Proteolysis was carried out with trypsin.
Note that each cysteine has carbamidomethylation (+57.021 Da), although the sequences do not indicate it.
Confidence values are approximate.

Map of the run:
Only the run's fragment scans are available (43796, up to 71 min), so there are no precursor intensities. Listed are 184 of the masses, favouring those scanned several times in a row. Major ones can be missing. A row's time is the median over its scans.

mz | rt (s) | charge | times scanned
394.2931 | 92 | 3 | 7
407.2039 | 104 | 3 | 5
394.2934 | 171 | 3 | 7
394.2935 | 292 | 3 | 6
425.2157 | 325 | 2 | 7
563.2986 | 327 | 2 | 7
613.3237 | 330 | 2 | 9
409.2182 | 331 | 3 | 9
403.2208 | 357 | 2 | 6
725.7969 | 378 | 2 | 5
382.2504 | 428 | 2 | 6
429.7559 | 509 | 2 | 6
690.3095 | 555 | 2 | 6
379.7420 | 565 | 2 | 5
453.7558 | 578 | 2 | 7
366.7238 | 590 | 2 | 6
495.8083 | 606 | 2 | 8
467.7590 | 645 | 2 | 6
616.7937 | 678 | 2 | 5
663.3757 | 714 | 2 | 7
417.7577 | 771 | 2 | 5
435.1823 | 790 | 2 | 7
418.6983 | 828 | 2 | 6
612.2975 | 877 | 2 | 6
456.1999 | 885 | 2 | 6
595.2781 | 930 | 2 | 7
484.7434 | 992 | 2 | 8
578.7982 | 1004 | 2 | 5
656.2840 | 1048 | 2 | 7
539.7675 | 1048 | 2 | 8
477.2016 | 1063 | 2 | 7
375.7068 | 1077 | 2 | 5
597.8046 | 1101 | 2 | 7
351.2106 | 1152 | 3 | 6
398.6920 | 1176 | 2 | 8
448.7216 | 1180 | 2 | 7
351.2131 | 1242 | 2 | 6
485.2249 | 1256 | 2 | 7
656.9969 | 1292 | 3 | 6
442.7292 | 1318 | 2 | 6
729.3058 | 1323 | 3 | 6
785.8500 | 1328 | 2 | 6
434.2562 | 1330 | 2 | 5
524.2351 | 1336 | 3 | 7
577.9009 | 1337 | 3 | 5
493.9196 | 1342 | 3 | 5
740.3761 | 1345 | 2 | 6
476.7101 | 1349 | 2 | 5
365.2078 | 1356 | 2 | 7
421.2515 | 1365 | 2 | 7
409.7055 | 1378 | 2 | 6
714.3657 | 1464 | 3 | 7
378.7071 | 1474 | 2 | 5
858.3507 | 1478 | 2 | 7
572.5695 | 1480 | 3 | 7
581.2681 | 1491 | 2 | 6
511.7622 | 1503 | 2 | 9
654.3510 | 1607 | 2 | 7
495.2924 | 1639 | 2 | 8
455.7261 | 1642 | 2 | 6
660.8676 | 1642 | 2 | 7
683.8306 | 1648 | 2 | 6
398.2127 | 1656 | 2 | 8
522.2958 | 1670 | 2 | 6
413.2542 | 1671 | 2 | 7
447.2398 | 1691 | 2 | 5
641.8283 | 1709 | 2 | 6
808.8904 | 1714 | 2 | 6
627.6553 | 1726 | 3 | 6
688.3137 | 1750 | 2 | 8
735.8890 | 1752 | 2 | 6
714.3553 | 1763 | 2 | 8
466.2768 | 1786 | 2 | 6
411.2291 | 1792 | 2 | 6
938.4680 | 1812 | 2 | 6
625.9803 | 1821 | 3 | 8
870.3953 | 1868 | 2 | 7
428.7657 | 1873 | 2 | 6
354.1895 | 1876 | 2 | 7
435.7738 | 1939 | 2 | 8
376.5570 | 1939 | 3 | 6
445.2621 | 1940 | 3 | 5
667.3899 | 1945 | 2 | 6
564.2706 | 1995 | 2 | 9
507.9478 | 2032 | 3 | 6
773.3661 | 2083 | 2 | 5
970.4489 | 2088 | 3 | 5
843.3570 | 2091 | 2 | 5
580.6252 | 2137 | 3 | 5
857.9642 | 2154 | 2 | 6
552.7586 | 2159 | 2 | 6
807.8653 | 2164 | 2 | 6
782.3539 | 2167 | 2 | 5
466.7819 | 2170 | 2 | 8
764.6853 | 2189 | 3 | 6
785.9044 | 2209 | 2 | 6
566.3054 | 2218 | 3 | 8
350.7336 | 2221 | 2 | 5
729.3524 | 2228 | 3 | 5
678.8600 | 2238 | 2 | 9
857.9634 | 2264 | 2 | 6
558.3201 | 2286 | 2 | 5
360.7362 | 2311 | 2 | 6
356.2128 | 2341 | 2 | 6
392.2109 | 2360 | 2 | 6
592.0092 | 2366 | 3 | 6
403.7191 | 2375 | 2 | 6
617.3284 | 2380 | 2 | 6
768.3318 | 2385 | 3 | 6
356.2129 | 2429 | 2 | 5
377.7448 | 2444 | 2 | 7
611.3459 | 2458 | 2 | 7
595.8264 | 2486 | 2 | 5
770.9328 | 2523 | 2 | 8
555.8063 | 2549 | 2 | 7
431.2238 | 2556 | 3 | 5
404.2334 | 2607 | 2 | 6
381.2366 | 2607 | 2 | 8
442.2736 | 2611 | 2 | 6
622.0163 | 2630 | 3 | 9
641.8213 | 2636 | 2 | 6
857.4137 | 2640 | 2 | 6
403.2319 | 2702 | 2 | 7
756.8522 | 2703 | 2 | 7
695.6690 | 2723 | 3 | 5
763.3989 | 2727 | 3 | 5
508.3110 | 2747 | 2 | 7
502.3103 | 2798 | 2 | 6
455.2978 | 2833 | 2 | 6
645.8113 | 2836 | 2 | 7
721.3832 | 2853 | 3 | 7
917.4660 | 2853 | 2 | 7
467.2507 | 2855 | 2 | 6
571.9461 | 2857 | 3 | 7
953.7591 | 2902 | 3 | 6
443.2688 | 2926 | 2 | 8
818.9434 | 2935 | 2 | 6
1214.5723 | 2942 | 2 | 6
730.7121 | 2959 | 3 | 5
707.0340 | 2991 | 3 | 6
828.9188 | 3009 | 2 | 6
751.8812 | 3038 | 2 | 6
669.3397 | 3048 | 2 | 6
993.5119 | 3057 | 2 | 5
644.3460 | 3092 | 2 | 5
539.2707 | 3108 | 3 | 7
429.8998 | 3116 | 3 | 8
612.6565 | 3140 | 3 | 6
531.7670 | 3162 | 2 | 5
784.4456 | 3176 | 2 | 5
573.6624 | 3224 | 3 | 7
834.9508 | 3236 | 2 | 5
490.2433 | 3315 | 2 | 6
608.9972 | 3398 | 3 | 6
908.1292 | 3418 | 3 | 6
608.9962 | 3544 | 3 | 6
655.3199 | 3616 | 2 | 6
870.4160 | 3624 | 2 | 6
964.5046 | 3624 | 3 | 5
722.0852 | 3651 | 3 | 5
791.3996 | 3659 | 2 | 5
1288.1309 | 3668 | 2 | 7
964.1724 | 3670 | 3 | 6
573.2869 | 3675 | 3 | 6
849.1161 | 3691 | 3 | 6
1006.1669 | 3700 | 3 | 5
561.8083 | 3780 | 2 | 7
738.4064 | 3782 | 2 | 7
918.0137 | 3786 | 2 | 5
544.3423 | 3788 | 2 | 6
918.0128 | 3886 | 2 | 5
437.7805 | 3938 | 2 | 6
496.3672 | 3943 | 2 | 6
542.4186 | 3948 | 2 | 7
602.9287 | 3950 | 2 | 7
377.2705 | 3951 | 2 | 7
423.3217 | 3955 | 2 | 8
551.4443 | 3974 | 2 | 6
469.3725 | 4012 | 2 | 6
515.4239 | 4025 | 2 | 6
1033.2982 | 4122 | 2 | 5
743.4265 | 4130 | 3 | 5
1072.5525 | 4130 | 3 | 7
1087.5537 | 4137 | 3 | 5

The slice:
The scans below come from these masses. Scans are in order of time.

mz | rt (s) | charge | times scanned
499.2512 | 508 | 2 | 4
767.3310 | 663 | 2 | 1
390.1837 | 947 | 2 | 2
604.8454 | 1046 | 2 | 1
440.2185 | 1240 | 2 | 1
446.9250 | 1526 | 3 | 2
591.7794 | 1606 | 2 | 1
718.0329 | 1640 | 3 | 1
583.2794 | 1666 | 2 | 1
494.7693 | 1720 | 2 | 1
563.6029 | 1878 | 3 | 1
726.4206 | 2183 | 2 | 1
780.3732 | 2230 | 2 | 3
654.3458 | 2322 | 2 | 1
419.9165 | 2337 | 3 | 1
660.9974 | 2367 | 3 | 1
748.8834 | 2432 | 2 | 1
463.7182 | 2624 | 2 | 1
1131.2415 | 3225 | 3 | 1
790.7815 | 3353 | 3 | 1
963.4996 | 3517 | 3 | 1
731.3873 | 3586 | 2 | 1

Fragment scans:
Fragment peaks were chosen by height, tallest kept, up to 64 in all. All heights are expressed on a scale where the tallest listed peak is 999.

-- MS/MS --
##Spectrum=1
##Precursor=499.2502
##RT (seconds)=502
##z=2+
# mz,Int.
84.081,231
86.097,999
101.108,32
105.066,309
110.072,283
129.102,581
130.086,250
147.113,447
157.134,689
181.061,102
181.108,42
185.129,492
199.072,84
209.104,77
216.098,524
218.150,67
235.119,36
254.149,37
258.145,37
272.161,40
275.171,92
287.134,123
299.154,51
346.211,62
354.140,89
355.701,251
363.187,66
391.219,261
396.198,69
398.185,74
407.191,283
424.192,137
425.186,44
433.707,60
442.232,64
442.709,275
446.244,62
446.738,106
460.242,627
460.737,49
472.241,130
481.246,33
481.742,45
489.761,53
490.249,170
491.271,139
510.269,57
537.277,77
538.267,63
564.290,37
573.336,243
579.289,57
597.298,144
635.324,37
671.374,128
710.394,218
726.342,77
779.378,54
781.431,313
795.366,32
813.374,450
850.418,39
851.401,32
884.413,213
Proposed sequence: LASEHPSEK [0.99]
Assignments: 147.113 is y1, 363.187 is y3, 460.242 is y4, 597.298 is y5, 299.154 is y5++, 726.342 is y6, 813.374 is y7, 407.191 is y7++, 884.413 is y8, 442.709 is y8++, 185.129 is b2, 272.161 is b3, 538.267 is b5, 129.102 is y1-H2O, 130.086 is y1-NH3, 258.145 is y2-H2O, 442.232 is y4-H2O, 579.289 is y5-H2O, 795.366 is y7-H2O, 398.185 is y7-H2O++, 433.707 is y8-H2O++, 254.149 is b3-H2O, 157.134 is a2, 510.269 is a5, 490.249 is p-H2O++, 235.119 is internal HP, 354.140 is internal SEH, 84.081 is Imm-K-NH3, 86.097 is Imm-L/I, 101.108 is Imm-K, 110.072 is Imm-H
Likely co-fragmented peptide: SQAHINAGAK (2+, m/z 498.77): 216.098 is b2, 218.150 is y2, 275.171 is y3, 287.134 is b3, 346.211 is y4, 424.192 is b4, 537.277 is b5, 573.336 is y6, 710.394 is y7, 779.378 is b8, 781.431 is y8, 850.418 is b9

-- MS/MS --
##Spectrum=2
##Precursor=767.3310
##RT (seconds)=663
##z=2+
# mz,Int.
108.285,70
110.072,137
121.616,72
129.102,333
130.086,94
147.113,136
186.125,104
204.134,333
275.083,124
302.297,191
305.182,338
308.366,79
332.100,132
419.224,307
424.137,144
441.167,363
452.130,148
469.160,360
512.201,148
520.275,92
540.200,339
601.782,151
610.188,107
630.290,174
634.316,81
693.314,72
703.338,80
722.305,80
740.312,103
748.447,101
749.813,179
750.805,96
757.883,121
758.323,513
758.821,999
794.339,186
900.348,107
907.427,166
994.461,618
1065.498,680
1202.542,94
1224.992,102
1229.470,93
Proposed sequence: CNGHASLCNTNTGK [0.99]
Assignments: 147.113 is y1, 204.134 is y2, 305.182 is y3, 419.224 is y4, 520.275 is y5, 634.316 is y6, 794.339 is y7, 907.427 is y8, 994.461 is y9, 1065.498 is y10, 1202.542 is y11, 601.782 is y11++, 630.290 is y12++, 275.083 is b2, 332.100 is b3, 469.160 is b4, 540.200 is b5, 740.312 is b7, 900.348 is b8, 1229.470 is b11, 129.102 is y1-H2O, 130.086 is y1-NH3, 186.125 is y2-H2O, 452.130 is b4-NH3, 722.305 is b7-H2O, 441.167 is a4, 512.201 is a5, 758.323 is p-H2O++, 758.821 is p-NH3++, 110.072 is Imm-H

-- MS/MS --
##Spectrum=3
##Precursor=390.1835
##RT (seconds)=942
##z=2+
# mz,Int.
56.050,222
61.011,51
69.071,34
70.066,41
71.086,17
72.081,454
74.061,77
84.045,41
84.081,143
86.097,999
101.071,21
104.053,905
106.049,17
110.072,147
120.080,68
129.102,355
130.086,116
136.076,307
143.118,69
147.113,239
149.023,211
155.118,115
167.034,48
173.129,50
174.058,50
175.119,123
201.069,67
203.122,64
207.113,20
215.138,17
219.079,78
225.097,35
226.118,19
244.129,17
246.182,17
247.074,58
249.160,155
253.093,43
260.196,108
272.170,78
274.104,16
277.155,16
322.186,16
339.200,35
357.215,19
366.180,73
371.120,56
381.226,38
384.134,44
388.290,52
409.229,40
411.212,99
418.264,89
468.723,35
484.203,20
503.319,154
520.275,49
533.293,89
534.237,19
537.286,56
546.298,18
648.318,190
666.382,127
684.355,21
Proposed sequence: MDDTGIK [0.80]
Assignments: 147.113 is y1, 260.196 is y2, 418.264 is y4, 533.293 is y5, 648.318 is y6, 247.074 is b2, 129.102 is y1-H2O, 130.086 is y1-NH3, 219.079 is a2, 274.104 is internal DTG, 74.061 is Imm-T, 84.081 is Imm-K-NH3, 86.097 is Imm-L/I, 104.053 is Imm-M

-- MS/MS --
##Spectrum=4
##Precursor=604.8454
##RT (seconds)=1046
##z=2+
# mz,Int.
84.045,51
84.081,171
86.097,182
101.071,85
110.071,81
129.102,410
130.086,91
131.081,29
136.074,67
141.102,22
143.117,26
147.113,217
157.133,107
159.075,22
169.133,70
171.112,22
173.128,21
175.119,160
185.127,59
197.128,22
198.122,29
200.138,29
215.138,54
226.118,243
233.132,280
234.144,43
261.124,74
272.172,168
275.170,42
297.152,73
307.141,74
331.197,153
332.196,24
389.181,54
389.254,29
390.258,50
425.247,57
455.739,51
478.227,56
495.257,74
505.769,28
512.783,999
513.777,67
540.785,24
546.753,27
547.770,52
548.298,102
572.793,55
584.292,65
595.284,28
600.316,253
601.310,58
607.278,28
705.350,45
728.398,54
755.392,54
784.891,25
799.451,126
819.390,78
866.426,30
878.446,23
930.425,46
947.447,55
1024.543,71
Proposed sequence: IAPQAKPPVCK [0.90]
Assignments: 147.113 is y1, 307.141 is y2, 600.316 is y5, 728.398 is y6, 799.451 is y7, 1024.543 is y9, 512.783 is y9++, 548.298 is y10++, 185.127 is b2, 129.102 is y1-H2O, 130.086 is y1-NH3, 389.181 is y3-NH3, 455.739 is y8-NH3++, 157.133 is a2, 169.133 is internal PV-CO, 197.128 is internal PV, 198.122 is internal PQ-CO, 200.138 is internal AK, 226.118 is internal PQ, 297.152 is internal APQ, 425.247 is internal PQAK, 84.045 is Imm-Q-NH3, 84.081 is Imm-K-NH3, 86.097 is Imm-L/I, 101.071 is Imm-Q
Likely co-fragmented peptide: M[+15.9949]LQNVQM[+15.9949]PSK (2+, m/z 604.29): 234.144 is y2, 261.124 is b2, 331.197 is y3, 478.227 is y4, 705.350 is y6, 819.390 is y7, 947.447 is y8

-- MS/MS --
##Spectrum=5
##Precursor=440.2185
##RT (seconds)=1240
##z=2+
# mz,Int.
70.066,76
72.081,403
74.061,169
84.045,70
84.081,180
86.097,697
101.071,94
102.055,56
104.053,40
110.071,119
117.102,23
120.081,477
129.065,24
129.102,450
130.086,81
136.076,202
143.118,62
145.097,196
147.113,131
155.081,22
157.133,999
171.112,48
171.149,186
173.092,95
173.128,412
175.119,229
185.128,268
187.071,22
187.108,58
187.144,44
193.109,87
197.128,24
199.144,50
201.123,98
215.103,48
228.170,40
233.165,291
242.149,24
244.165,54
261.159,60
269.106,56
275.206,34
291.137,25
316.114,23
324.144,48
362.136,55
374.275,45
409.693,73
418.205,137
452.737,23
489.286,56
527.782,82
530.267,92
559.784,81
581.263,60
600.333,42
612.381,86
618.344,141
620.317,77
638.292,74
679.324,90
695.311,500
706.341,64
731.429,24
Proposed sequence: unknown

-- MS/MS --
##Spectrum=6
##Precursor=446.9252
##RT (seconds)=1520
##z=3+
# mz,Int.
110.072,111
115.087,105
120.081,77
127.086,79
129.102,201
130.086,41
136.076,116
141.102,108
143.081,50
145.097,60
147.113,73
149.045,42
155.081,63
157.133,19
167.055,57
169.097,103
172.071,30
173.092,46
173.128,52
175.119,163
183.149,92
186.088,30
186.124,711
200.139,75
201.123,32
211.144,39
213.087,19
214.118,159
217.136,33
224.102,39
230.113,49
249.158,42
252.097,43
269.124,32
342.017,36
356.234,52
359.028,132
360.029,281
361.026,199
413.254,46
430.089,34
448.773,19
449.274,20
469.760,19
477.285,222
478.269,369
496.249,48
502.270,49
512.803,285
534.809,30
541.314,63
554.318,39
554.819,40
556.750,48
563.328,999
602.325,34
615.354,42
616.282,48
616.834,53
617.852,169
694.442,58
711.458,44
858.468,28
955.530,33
Proposed sequence: NVTAGANPIGIRR [0.99]
Assignments: 175.119 is y1, 711.458 is y6, 356.234 is y6++, 413.254 is y7++, 448.773 is y8++, 477.285 is y9++, 512.803 is y10++, 563.328 is y11++, 214.118 is b2, 554.318 is y11-H2O++, 554.819 is y11-NH3++, 496.249 is b6-H2O, 186.124 is a2, 145.097 is internal TA-CO, 155.081 is internal TA-H2O, 173.092 is internal TA, 173.128 is internal VT-CO, 183.149 is internal PI-CO, 186.088 is internal AN, 201.123 is internal VT, 211.144 is internal PI, 230.113 is internal TAG, 449.274 is y8++ iso1

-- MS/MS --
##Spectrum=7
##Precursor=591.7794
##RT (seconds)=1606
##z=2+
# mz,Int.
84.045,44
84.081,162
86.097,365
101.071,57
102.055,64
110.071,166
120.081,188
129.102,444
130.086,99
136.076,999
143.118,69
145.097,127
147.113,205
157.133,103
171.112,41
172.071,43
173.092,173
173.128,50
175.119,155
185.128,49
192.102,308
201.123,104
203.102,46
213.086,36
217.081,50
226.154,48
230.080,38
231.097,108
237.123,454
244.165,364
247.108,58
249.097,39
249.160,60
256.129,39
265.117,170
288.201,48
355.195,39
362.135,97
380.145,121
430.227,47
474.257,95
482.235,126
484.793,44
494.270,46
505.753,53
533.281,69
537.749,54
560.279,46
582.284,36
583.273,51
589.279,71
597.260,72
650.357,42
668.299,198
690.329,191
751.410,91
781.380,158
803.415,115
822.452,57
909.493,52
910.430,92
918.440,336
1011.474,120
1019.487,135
Proposed sequence: YTDLTDTEPK [0.99]
Assignments: 147.113 is y1, 244.165 is y2, 474.257 is y4, 589.279 is y5, 690.329 is y6, 803.415 is y7, 918.440 is y8, 1019.487 is y9, 265.117 is b2, 380.145 is b3, 129.102 is y1-H2O, 130.086 is y1-NH3, 226.154 is y2-H2O, 355.195 is y3-H2O, 247.108 is b2-H2O, 362.135 is b3-H2O, 237.123 is a2, 203.102 is internal TE-CO, 213.086 is internal TE-H2O, 217.081 is internal TD, 231.097 is internal TE, 84.045 is Imm-E-H2O, 84.081 is Imm-K-NH3, 86.097 is Imm-L/I, 102.055 is Imm-E, 136.076 is Imm-Y

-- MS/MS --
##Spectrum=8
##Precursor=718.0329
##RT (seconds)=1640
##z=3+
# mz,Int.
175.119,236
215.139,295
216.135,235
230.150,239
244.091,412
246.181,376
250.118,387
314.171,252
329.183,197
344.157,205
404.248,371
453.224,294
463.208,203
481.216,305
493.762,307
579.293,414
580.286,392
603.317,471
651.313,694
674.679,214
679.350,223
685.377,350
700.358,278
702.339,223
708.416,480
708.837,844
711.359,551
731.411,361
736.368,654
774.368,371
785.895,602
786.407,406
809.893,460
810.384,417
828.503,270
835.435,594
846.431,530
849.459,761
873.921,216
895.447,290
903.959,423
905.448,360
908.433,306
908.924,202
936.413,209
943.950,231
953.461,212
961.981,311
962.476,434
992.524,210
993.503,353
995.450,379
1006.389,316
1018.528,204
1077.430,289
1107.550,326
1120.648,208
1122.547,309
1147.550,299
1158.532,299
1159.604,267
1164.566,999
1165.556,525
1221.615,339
Proposed sequence: GANTHVVGIHGNFDQAQSAVK at M+2 [0.99]
Assignments: 246.181 is y2, 404.248 is y4, 731.411 is y7, 846.431 is y8, 993.503 is y9, 1107.550 is y10, 1164.566 is y11, 651.313 is y12++, 785.895 is y15++, 835.435 is y16++, 903.959 is y17++, 674.679 is y19+++, 344.157 is b4, 481.216 is b5, 580.286 is b6, 679.350 is b7, 736.368 is b8, 849.459 is b9, 493.762 is b10++, 579.293 is b12++, 774.368 is b15++, 809.893 is b16++, 873.921 is b17++, 1147.550 is y11-NH3, 895.447 is y17-NH3++, 463.208 is b5-H2O, 908.433 is b18-H2O++, 908.924 is b18-NH3++, 943.950 is b19-H2O++, 453.224 is a5, 711.359 is p-H2O+++, 244.091 is internal DQ

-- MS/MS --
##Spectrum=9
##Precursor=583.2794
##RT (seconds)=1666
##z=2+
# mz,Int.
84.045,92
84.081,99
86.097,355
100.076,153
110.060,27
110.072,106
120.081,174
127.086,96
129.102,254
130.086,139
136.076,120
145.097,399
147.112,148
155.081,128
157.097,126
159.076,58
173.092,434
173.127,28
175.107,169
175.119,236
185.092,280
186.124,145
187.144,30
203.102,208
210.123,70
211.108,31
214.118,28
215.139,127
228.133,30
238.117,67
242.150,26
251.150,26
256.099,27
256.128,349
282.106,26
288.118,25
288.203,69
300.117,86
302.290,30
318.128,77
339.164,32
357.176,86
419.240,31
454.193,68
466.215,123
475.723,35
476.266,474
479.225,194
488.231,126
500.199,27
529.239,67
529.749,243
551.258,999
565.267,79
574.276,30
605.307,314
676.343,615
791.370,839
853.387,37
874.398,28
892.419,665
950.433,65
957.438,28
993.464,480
Proposed sequence: ATTTDAEGMIR [0.99]
Assignments: 175.119 is y1, 288.203 is y2, 419.240 is y3, 476.266 is y4, 605.307 is y5, 676.343 is y6, 791.370 is y7, 892.419 is y8, 993.464 is y9, 173.092 is b2, 488.231 is y9-H2O++, 155.081 is b2-H2O, 256.128 is b3-H2O, 357.176 is b4-H2O, 145.097 is a2, 574.276 is p-H2O++, 175.107 is internal TT-CO, 185.092 is internal TT-H2O, 203.102 is internal TT, 288.118 is internal TDA, 300.117 is internal TTD-H2O, 318.128 is internal TTD, 84.045 is Imm-E-H2O, 86.097 is Imm-L/I

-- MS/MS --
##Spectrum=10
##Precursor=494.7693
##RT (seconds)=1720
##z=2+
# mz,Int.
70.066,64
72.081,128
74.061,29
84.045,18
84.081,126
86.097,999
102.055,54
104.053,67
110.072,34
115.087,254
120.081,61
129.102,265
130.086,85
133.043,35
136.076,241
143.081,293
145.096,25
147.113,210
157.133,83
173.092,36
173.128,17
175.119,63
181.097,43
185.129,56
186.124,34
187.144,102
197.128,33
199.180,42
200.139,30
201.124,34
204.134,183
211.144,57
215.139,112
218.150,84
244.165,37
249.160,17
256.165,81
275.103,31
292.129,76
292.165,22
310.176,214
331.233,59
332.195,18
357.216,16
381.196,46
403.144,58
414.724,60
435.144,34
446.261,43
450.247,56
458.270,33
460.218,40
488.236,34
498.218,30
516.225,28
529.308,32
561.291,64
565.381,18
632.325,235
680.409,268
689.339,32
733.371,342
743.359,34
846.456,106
Proposed sequence: AALTADDIAK [0.99]
Assignments: 147.113 is y1, 218.150 is y2, 331.233 is y3, 446.261 is y4, 561.291 is y5, 632.325 is y6, 733.371 is y7, 846.456 is y8, 143.081 is b2, 256.165 is b3, 357.216 is b4, 129.102 is y1-H2O, 130.086 is y1-NH3, 200.139 is y2-H2O, 201.124 is y2-NH3, 414.724 is y8-H2O++, 450.247 is y9-H2O++, 115.087 is a2, 145.096 is internal TA-CO, 157.133 is internal AL-CO, 173.092 is internal TA, 185.129 is internal AL, 187.144 is internal LT-CO, 197.128 is internal LT-H2O, 215.139 is internal LT, 403.144 is internal TADD, 74.061 is Imm-T, 84.081 is Imm-K-NH3, 86.097 is Imm-L/I

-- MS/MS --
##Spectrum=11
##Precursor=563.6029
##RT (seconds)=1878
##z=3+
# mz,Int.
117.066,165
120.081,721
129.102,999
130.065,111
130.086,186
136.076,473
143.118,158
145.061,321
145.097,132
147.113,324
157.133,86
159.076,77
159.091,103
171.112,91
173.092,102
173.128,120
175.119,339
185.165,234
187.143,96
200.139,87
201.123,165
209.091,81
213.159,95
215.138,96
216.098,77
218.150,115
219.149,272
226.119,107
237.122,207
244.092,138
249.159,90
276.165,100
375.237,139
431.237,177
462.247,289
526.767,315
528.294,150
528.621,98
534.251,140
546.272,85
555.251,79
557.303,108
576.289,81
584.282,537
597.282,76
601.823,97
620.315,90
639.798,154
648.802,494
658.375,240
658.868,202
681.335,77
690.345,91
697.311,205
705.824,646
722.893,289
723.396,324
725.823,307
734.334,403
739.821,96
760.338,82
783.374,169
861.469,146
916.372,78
Proposed sequence: none found

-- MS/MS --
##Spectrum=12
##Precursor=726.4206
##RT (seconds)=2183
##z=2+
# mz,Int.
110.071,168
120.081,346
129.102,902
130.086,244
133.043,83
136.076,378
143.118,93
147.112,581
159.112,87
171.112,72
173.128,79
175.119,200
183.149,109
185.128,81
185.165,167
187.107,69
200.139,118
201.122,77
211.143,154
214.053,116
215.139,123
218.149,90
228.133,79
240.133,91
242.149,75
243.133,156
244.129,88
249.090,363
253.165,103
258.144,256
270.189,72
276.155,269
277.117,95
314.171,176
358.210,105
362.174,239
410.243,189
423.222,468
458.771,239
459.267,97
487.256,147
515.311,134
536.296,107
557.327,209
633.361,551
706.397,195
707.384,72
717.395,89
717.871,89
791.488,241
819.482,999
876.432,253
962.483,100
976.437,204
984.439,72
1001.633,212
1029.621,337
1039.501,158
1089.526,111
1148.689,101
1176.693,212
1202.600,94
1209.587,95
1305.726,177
Proposed sequence: IRHEVAIPIFEK [0.99]
Assignments: 147.112 is y1, 276.155 is y2, 423.222 is y3, 633.361 is y5, 270.189 is b2, 536.296 is b4, 706.397 is b6, 819.482 is b7, 410.243 is b7++, 458.771 is b8++, 1029.621 is b9, 515.311 is b9++, 1176.693 is b10, 1305.726 is b11, 129.102 is y1-H2O, 130.086 is y1-NH3, 258.144 is y2-H2O, 253.165 is b2-NH3, 791.488 is a7, 1148.689 is a10, 143.118 is internal VA-CO, 171.112 is internal VA, 183.149 is internal IP-CO, 185.128 is internal AI, 211.143 is internal IP, 277.117 is internal FE, 358.210 is internal PIF, 487.256 is internal PIFE, 110.071 is Imm-H, 120.081 is Imm-F

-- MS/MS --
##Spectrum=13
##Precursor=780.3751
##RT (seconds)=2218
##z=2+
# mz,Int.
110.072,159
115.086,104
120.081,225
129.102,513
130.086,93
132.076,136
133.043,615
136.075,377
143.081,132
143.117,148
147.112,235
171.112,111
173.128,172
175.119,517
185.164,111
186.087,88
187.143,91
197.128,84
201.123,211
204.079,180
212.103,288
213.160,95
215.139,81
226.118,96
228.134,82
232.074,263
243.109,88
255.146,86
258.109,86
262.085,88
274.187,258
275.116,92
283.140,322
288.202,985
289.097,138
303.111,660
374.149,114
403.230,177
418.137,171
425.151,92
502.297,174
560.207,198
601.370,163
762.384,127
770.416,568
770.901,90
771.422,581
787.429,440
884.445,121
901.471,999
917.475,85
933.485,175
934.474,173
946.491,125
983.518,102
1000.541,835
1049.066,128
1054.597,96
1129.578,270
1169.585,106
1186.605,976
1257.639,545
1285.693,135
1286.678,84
Proposed sequence: AACAGEVNGEVVDLR [0.99]
Assignments: 175.119 is y1, 288.202 is y2, 403.230 is y3, 502.297 is y4, 601.370 is y5, 787.429 is y7, 901.471 is y8, 1000.541 is y9, 1129.578 is y10, 1186.605 is y11, 1257.639 is y12, 143.081 is b2, 303.111 is b3, 374.149 is b4, 560.207 is b6, 884.445 is y8-NH3, 983.518 is y9-NH3, 1169.585 is y11-NH3, 115.086 is a2, 275.116 is a3, 204.079 is internal AC-CO, 232.074 is internal AC, 258.109 is internal AGE, 289.097 is internal CAG, 418.137 is internal CAGE, 133.043 is Imm-C(cam)

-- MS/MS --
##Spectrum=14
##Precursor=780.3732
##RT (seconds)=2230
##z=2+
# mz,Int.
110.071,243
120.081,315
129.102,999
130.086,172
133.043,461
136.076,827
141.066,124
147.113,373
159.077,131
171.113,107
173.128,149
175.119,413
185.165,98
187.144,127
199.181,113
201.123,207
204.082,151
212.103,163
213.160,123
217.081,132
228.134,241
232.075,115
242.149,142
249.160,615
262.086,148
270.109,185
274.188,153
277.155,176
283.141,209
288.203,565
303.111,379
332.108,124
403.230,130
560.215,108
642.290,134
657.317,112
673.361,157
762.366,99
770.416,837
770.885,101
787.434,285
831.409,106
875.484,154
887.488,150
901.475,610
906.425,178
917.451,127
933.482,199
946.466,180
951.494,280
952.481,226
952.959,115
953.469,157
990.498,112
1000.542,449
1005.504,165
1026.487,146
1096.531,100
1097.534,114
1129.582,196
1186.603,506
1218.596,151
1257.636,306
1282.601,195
Same precursor as scan 13 and at about the same time. Recurring here: that scan's y2, y3, y7, y8, y9, y10, y11 and y12.
Proposed sequence: AACAGEVNGEVVDLR [0.90]
Assignments: 175.119 is y1, 288.203 is y2, 403.230 is y3, 787.434 is y7, 901.475 is y8, 1000.542 is y9, 1129.582 is y10, 1186.603 is y11, 1257.636 is y12, 303.111 is b3, 560.215 is b6, 133.043 is Imm-C(cam)

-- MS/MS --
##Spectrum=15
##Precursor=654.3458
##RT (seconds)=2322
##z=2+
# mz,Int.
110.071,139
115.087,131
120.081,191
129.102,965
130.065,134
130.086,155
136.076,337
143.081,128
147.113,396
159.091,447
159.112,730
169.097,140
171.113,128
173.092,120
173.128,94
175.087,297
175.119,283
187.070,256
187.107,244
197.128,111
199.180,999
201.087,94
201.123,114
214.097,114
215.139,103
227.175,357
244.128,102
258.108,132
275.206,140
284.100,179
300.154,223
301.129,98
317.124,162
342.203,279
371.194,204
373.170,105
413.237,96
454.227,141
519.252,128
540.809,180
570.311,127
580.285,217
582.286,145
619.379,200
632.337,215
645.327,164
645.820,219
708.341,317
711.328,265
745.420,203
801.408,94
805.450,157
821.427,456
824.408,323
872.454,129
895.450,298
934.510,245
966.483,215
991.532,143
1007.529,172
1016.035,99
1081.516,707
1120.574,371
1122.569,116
Proposed sequence: SVGELLQNQYR at M+1 [0.99]
Assignments: 175.119 is y1, 580.285 is y4, 708.341 is y5, 821.427 is y6, 934.510 is y7, 1120.574 is y9, 187.107 is b2, 244.128 is b3, 373.170 is b4, 169.097 is b2-H2O, 824.408 is b8-NH3, 159.112 is a2, 645.327 is p-NH3++, 300.154 is internal GEL, 413.237 is internal GELL, 136.076 is Imm-Y

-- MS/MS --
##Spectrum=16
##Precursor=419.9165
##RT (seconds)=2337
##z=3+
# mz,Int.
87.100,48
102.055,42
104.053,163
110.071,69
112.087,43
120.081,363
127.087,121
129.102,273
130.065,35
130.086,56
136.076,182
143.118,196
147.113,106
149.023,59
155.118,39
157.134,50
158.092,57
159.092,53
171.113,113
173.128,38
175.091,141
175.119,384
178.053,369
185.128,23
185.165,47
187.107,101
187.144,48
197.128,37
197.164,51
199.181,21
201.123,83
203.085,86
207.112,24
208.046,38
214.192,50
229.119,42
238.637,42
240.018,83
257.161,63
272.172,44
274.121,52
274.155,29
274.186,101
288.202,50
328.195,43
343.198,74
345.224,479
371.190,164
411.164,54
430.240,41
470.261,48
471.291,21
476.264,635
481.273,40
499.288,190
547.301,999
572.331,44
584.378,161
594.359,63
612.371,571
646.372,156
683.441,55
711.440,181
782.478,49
Proposed sequence: KIAEGLVAMAVR [0.99]
Assignments: 175.119 is y1, 274.186 is y2, 345.224 is y3, 476.264 is y4, 238.637 is y4++, 547.301 is y5, 274.155 is y5++, 646.372 is y6, 499.288 is b5, 612.371 is b6, 711.440 is b7, 782.478 is b8, 158.092 is y1-NH3, 257.161 is y2-NH3, 328.195 is y3-NH3, 481.273 is b5-H2O, 594.359 is b6-H2O, 214.192 is a2, 471.291 is a5, 584.378 is a6, 683.441 is a7, 143.118 is internal GL-CO, 157.134 is internal IA-CO, 171.113 is internal GL, 175.091 is internal AM-CO, 185.128 is internal IA, 203.085 is internal AM, 274.121 is internal AMA, 371.190 is internal IAEG, 102.055 is Imm-E, 104.053 is Imm-M, 112.087 is Imm-R-NH3

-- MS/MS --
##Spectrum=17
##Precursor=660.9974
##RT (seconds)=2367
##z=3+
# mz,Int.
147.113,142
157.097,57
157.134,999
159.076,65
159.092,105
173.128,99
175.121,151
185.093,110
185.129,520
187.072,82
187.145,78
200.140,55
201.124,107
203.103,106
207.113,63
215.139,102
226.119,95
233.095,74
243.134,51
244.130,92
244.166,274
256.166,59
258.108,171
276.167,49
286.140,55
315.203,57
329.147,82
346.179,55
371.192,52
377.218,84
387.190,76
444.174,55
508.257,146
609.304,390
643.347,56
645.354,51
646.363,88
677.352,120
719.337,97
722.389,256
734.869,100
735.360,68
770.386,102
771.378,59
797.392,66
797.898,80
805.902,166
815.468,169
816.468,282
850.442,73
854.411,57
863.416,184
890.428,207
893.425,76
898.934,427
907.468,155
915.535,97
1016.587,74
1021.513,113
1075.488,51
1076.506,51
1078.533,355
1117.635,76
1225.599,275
Proposed sequence: AIADAADKFGNGQITMTTR [0.99]
Assignments: 175.121 is y1, 276.167 is y2, 377.218 is y3, 508.257 is y4, 609.304 is y5, 722.389 is y6, 850.442 is y7, 907.468 is y8, 1021.513 is y9, 1078.533 is y10, 1225.599 is y11, 677.352 is y12++, 734.869 is y13++, 770.386 is y14++, 805.902 is y15++, 863.416 is y16++, 898.934 is y17++, 185.129 is b2, 256.166 is b3, 371.192 is b4, 797.392 is y15-NH3++, 854.411 is y16-H2O++, 157.134 is a2, 159.076 is internal AD-CO, 185.093 is internal TT-H2O, 187.072 is internal AD, 187.145 is internal IT-CO, 203.103 is internal TT, 215.139 is internal IT, 233.095 is internal TM, 244.130 is internal DK, 258.108 is internal ADA, 329.147 is internal ADAA, 346.179 is internal ITM, 797.898 is y15-NH3++ iso1

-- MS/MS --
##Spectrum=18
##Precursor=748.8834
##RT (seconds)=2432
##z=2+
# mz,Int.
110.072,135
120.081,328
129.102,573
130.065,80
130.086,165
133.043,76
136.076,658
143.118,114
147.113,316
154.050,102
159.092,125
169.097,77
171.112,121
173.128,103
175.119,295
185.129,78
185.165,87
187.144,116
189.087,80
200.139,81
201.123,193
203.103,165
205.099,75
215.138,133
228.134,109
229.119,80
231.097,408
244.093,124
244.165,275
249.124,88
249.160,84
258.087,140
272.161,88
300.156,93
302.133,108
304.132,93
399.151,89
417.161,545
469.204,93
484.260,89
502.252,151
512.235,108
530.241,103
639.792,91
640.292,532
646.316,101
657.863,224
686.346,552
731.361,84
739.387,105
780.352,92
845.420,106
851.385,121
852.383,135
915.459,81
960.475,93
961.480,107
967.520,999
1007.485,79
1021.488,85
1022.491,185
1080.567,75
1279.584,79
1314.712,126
Proposed sequence: TEADIPAIPNAADAK [0.90]
Assignments: 147.113 is y1, 686.346 is y7, 967.520 is y10, 484.260 is y10++, 231.097 is b2, 302.133 is b3, 417.161 is b4, 530.241 is b5, 129.102 is y1-H2O, 130.086 is y1-NH3, 200.139 is y2-H2O, 201.123 is y2-NH3, 399.151 is b4-H2O, 512.235 is b5-H2O, 203.103 is a2, 502.252 is a5, 300.156 is internal ADI, 469.204 is internal PNAAD

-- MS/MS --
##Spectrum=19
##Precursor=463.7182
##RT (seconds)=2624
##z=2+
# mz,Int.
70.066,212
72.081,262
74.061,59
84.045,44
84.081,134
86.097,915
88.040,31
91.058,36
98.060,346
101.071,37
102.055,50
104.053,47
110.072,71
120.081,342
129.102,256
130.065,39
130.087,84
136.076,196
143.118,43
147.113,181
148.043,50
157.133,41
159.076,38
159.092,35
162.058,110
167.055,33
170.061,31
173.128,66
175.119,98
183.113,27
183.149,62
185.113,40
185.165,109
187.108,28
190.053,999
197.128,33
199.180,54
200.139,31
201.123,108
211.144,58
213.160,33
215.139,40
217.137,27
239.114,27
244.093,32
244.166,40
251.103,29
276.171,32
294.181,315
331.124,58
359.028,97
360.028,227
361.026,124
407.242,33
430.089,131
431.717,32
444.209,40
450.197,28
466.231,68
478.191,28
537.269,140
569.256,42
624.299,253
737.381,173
Proposed sequence: [+42.0106]-M[+15.9949]ISAGDFK [0.99]
Assignments: 147.113 is y1, 294.181 is y2, 466.231 is y4, 537.269 is y5, 624.299 is y6, 737.381 is y7, 190.053 is b1, 129.102 is y1-H2O, 130.087 is y1-NH3, 276.171 is y2-H2O, 569.256 is b6-CH4SO, 162.058 is a1, 431.717 is p-CH4SO++, 159.076 is internal SA, 173.128 is internal IS-CO, 183.113 is internal IS-H2O, 201.123 is internal IS, 244.093 is internal AGD, 331.124 is internal SAGD, 84.081 is Imm-K-NH3, 86.097 is Imm-L/I, 88.040 is Imm-D, 104.053 is Imm-M, 120.081 is Imm-F

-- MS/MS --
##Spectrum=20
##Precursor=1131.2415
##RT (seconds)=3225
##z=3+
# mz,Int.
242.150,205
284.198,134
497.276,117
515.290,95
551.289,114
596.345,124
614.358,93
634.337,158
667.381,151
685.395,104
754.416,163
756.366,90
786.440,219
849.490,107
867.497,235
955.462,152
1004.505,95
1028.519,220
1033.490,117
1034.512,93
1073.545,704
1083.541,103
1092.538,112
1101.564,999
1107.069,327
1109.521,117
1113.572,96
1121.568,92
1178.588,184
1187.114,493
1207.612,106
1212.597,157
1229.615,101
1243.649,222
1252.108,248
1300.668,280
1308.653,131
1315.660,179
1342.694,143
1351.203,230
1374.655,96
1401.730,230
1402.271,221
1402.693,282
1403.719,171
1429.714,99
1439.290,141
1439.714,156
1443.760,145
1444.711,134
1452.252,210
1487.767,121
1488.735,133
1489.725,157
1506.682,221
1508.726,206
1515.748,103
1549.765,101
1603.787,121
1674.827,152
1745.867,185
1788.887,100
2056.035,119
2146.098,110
Proposed sequence: ELSSATTTNINLPFITATAEGPKHFDMNLTR at M+1 [0.99]
Assignments: 634.337 is y5, 1033.490 is y8, 1315.660 is y11, 1444.711 is y12, 1515.748 is y13, 1788.887 is y16, 2146.098 is y19, 1073.545 is y19++, 1187.114 is y21++, 1243.649 is y22++, 1300.668 is y23++, 1351.203 is y24++, 1401.730 is y25++, 1452.252 is y26++, 1487.767 is y27++, 1342.694 is b13, 1121.568 is y20-NH3++, 1178.588 is y21-NH3++, 1443.760 is y26-NH3++, 1549.765 is b29-NH3++

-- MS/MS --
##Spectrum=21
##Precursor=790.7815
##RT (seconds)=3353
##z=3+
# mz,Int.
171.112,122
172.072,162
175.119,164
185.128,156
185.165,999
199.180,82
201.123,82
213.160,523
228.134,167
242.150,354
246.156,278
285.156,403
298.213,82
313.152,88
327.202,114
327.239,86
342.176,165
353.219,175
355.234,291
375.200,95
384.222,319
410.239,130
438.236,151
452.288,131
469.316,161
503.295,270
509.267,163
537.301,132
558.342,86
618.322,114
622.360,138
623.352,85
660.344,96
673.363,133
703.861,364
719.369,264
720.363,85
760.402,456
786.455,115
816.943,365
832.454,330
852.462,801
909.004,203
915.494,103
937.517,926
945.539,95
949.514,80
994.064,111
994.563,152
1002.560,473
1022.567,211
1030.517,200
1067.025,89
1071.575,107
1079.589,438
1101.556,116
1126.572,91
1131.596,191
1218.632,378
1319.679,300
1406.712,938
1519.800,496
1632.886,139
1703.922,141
Proposed sequence: VLNGLGIAIISTSEGLLTDKEAR [0.99]
Assignments: 175.119 is y1, 246.156 is y2, 375.200 is y3, 503.295 is y4, 618.322 is y5, 719.369 is y6, 832.454 is y7, 945.539 is y8, 1002.560 is y9, 1131.596 is y10, 1218.632 is y11, 1319.679 is y12, 660.344 is y12++, 1406.712 is y13, 703.861 is y13++, 1519.800 is y14, 760.402 is y14++, 1632.886 is y15, 816.943 is y15++, 1703.922 is y16, 852.462 is y16++, 909.004 is y17++, 937.517 is y18++, 994.064 is y19++, 1022.567 is y20++, 1079.589 is y21++, 213.160 is b2, 327.202 is b3, 384.222 is b4, 537.301 is b6-NH3, 185.165 is a2, 171.112 is internal GL, 172.072 is internal NG, 185.128 is internal IA, 201.123 is internal IS, 228.134 is internal LN, 242.150 is internal GIA, 285.156 is internal LNG, 298.213 is internal IAI, 342.176 is internal NGLG, 355.234 is internal LGIA, 994.563 is y19++ iso1

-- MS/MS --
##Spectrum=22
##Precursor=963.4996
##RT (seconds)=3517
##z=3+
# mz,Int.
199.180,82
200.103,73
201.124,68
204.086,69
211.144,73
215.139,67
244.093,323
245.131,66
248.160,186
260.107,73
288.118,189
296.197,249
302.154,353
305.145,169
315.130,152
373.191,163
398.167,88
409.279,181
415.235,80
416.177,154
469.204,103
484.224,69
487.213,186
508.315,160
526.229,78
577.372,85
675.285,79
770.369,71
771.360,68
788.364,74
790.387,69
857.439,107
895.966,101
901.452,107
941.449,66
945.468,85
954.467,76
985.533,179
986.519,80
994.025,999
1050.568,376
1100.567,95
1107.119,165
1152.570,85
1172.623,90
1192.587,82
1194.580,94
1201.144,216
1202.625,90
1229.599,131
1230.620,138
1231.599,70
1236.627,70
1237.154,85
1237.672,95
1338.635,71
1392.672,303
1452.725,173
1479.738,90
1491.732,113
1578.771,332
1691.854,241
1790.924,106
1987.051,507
Proposed sequence: TADQAGMIIPVVISVYEDKSFDFITK at M+1 [0.99]
Assignments: 248.160 is y2, 508.315 is y4, 857.439 is y7, 985.533 is y8, 1100.567 is y9, 1229.599 is y10, 1392.672 is y11, 1491.732 is y12, 1578.771 is y13, 1691.854 is y14, 1790.924 is y15, 895.966 is y15++, 1987.051 is y17, 994.025 is y17++, 1050.568 is y18++, 1107.119 is y19++, 1172.623 is y20++, 1201.144 is y21++, 288.118 is b3, 416.177 is b4, 487.213 is b5, 675.285 is b7, 788.364 is b8, 901.452 is b9, 398.167 is b4-H2O, 469.204 is b5-H2O, 526.229 is b6-H2O, 200.103 is internal QA, 201.124 is internal IS, 211.144 is internal IP, 215.139 is internal IT, 244.093 is internal DQ, 245.131 is internal MI, 260.107 is internal AGM, 296.197 is internal PVV, 302.154 is internal GMI, 315.130 is internal ADQ, 373.191 is internal AGMI, 409.279 is internal IPVV, 415.235 is internal GMII

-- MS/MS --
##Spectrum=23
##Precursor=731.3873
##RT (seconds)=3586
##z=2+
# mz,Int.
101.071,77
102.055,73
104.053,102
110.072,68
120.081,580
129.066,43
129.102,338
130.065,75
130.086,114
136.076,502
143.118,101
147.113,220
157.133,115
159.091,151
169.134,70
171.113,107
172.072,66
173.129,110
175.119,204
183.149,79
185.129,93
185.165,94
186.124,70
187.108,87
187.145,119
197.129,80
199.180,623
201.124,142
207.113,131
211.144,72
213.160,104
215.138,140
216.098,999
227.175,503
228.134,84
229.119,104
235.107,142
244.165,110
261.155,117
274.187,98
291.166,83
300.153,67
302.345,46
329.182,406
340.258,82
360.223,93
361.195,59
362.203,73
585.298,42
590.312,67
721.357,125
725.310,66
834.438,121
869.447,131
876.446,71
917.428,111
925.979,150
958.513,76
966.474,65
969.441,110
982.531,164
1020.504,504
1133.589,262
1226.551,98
Proposed sequence: TNIIGELMDLASGK [0.99]
Assignments: 147.113 is y1, 291.166 is y3, 362.203 is y4, 590.312 is y6, 721.357 is y7, 834.438 is y8, 1020.504 is y10, 1133.589 is y11, 216.098 is b2, 329.182 is b3, 129.102 is y1-H2O, 130.086 is y1-NH3, 186.124 is y2-H2O, 187.108 is y2-NH3, 300.153 is internal IGE, 102.055 is Imm-E, 104.053 is Imm-M

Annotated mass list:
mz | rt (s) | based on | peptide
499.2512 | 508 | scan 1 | LASEHPSEK
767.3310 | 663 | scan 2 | CNGHASLCNTNTGK
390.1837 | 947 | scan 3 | MDDTGIK (uncertain)
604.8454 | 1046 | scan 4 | IAPQAKPPVCK
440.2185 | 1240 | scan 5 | unknown
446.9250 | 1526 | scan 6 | NVTAGANPIGIRR
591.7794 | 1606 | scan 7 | YTDLTDTEPK
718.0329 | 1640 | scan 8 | GANTHVVGIHGNFDQAQSAVK at M+2
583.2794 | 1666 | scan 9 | ATTTDAEGMIR
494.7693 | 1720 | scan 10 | AALTADDIAK
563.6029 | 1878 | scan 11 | unknown
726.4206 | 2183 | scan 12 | IRHEVAIPIFEK
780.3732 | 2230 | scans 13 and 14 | AACAGEVNGEVVDLR
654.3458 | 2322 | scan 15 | SVGELLQNQYR at M+1
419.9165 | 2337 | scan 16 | KIAEGLVAMAVR
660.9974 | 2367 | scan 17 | AIADAADKFGNGQITMTTR
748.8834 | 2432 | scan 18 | TEADIPAIPNAADAK
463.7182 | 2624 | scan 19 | [+42.0106]-M[+15.9949]ISAGDFK
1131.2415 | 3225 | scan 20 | ELSSATTTNINLPFITATAEGPKHFDMNLTR at M+1
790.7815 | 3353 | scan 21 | VLNGLGIAIISTSEGLLTDKEAR
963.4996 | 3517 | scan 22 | TADQAGMIIPVVISVYEDKSFDFITK at M+1
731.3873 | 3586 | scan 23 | TNIIGELMDLASGK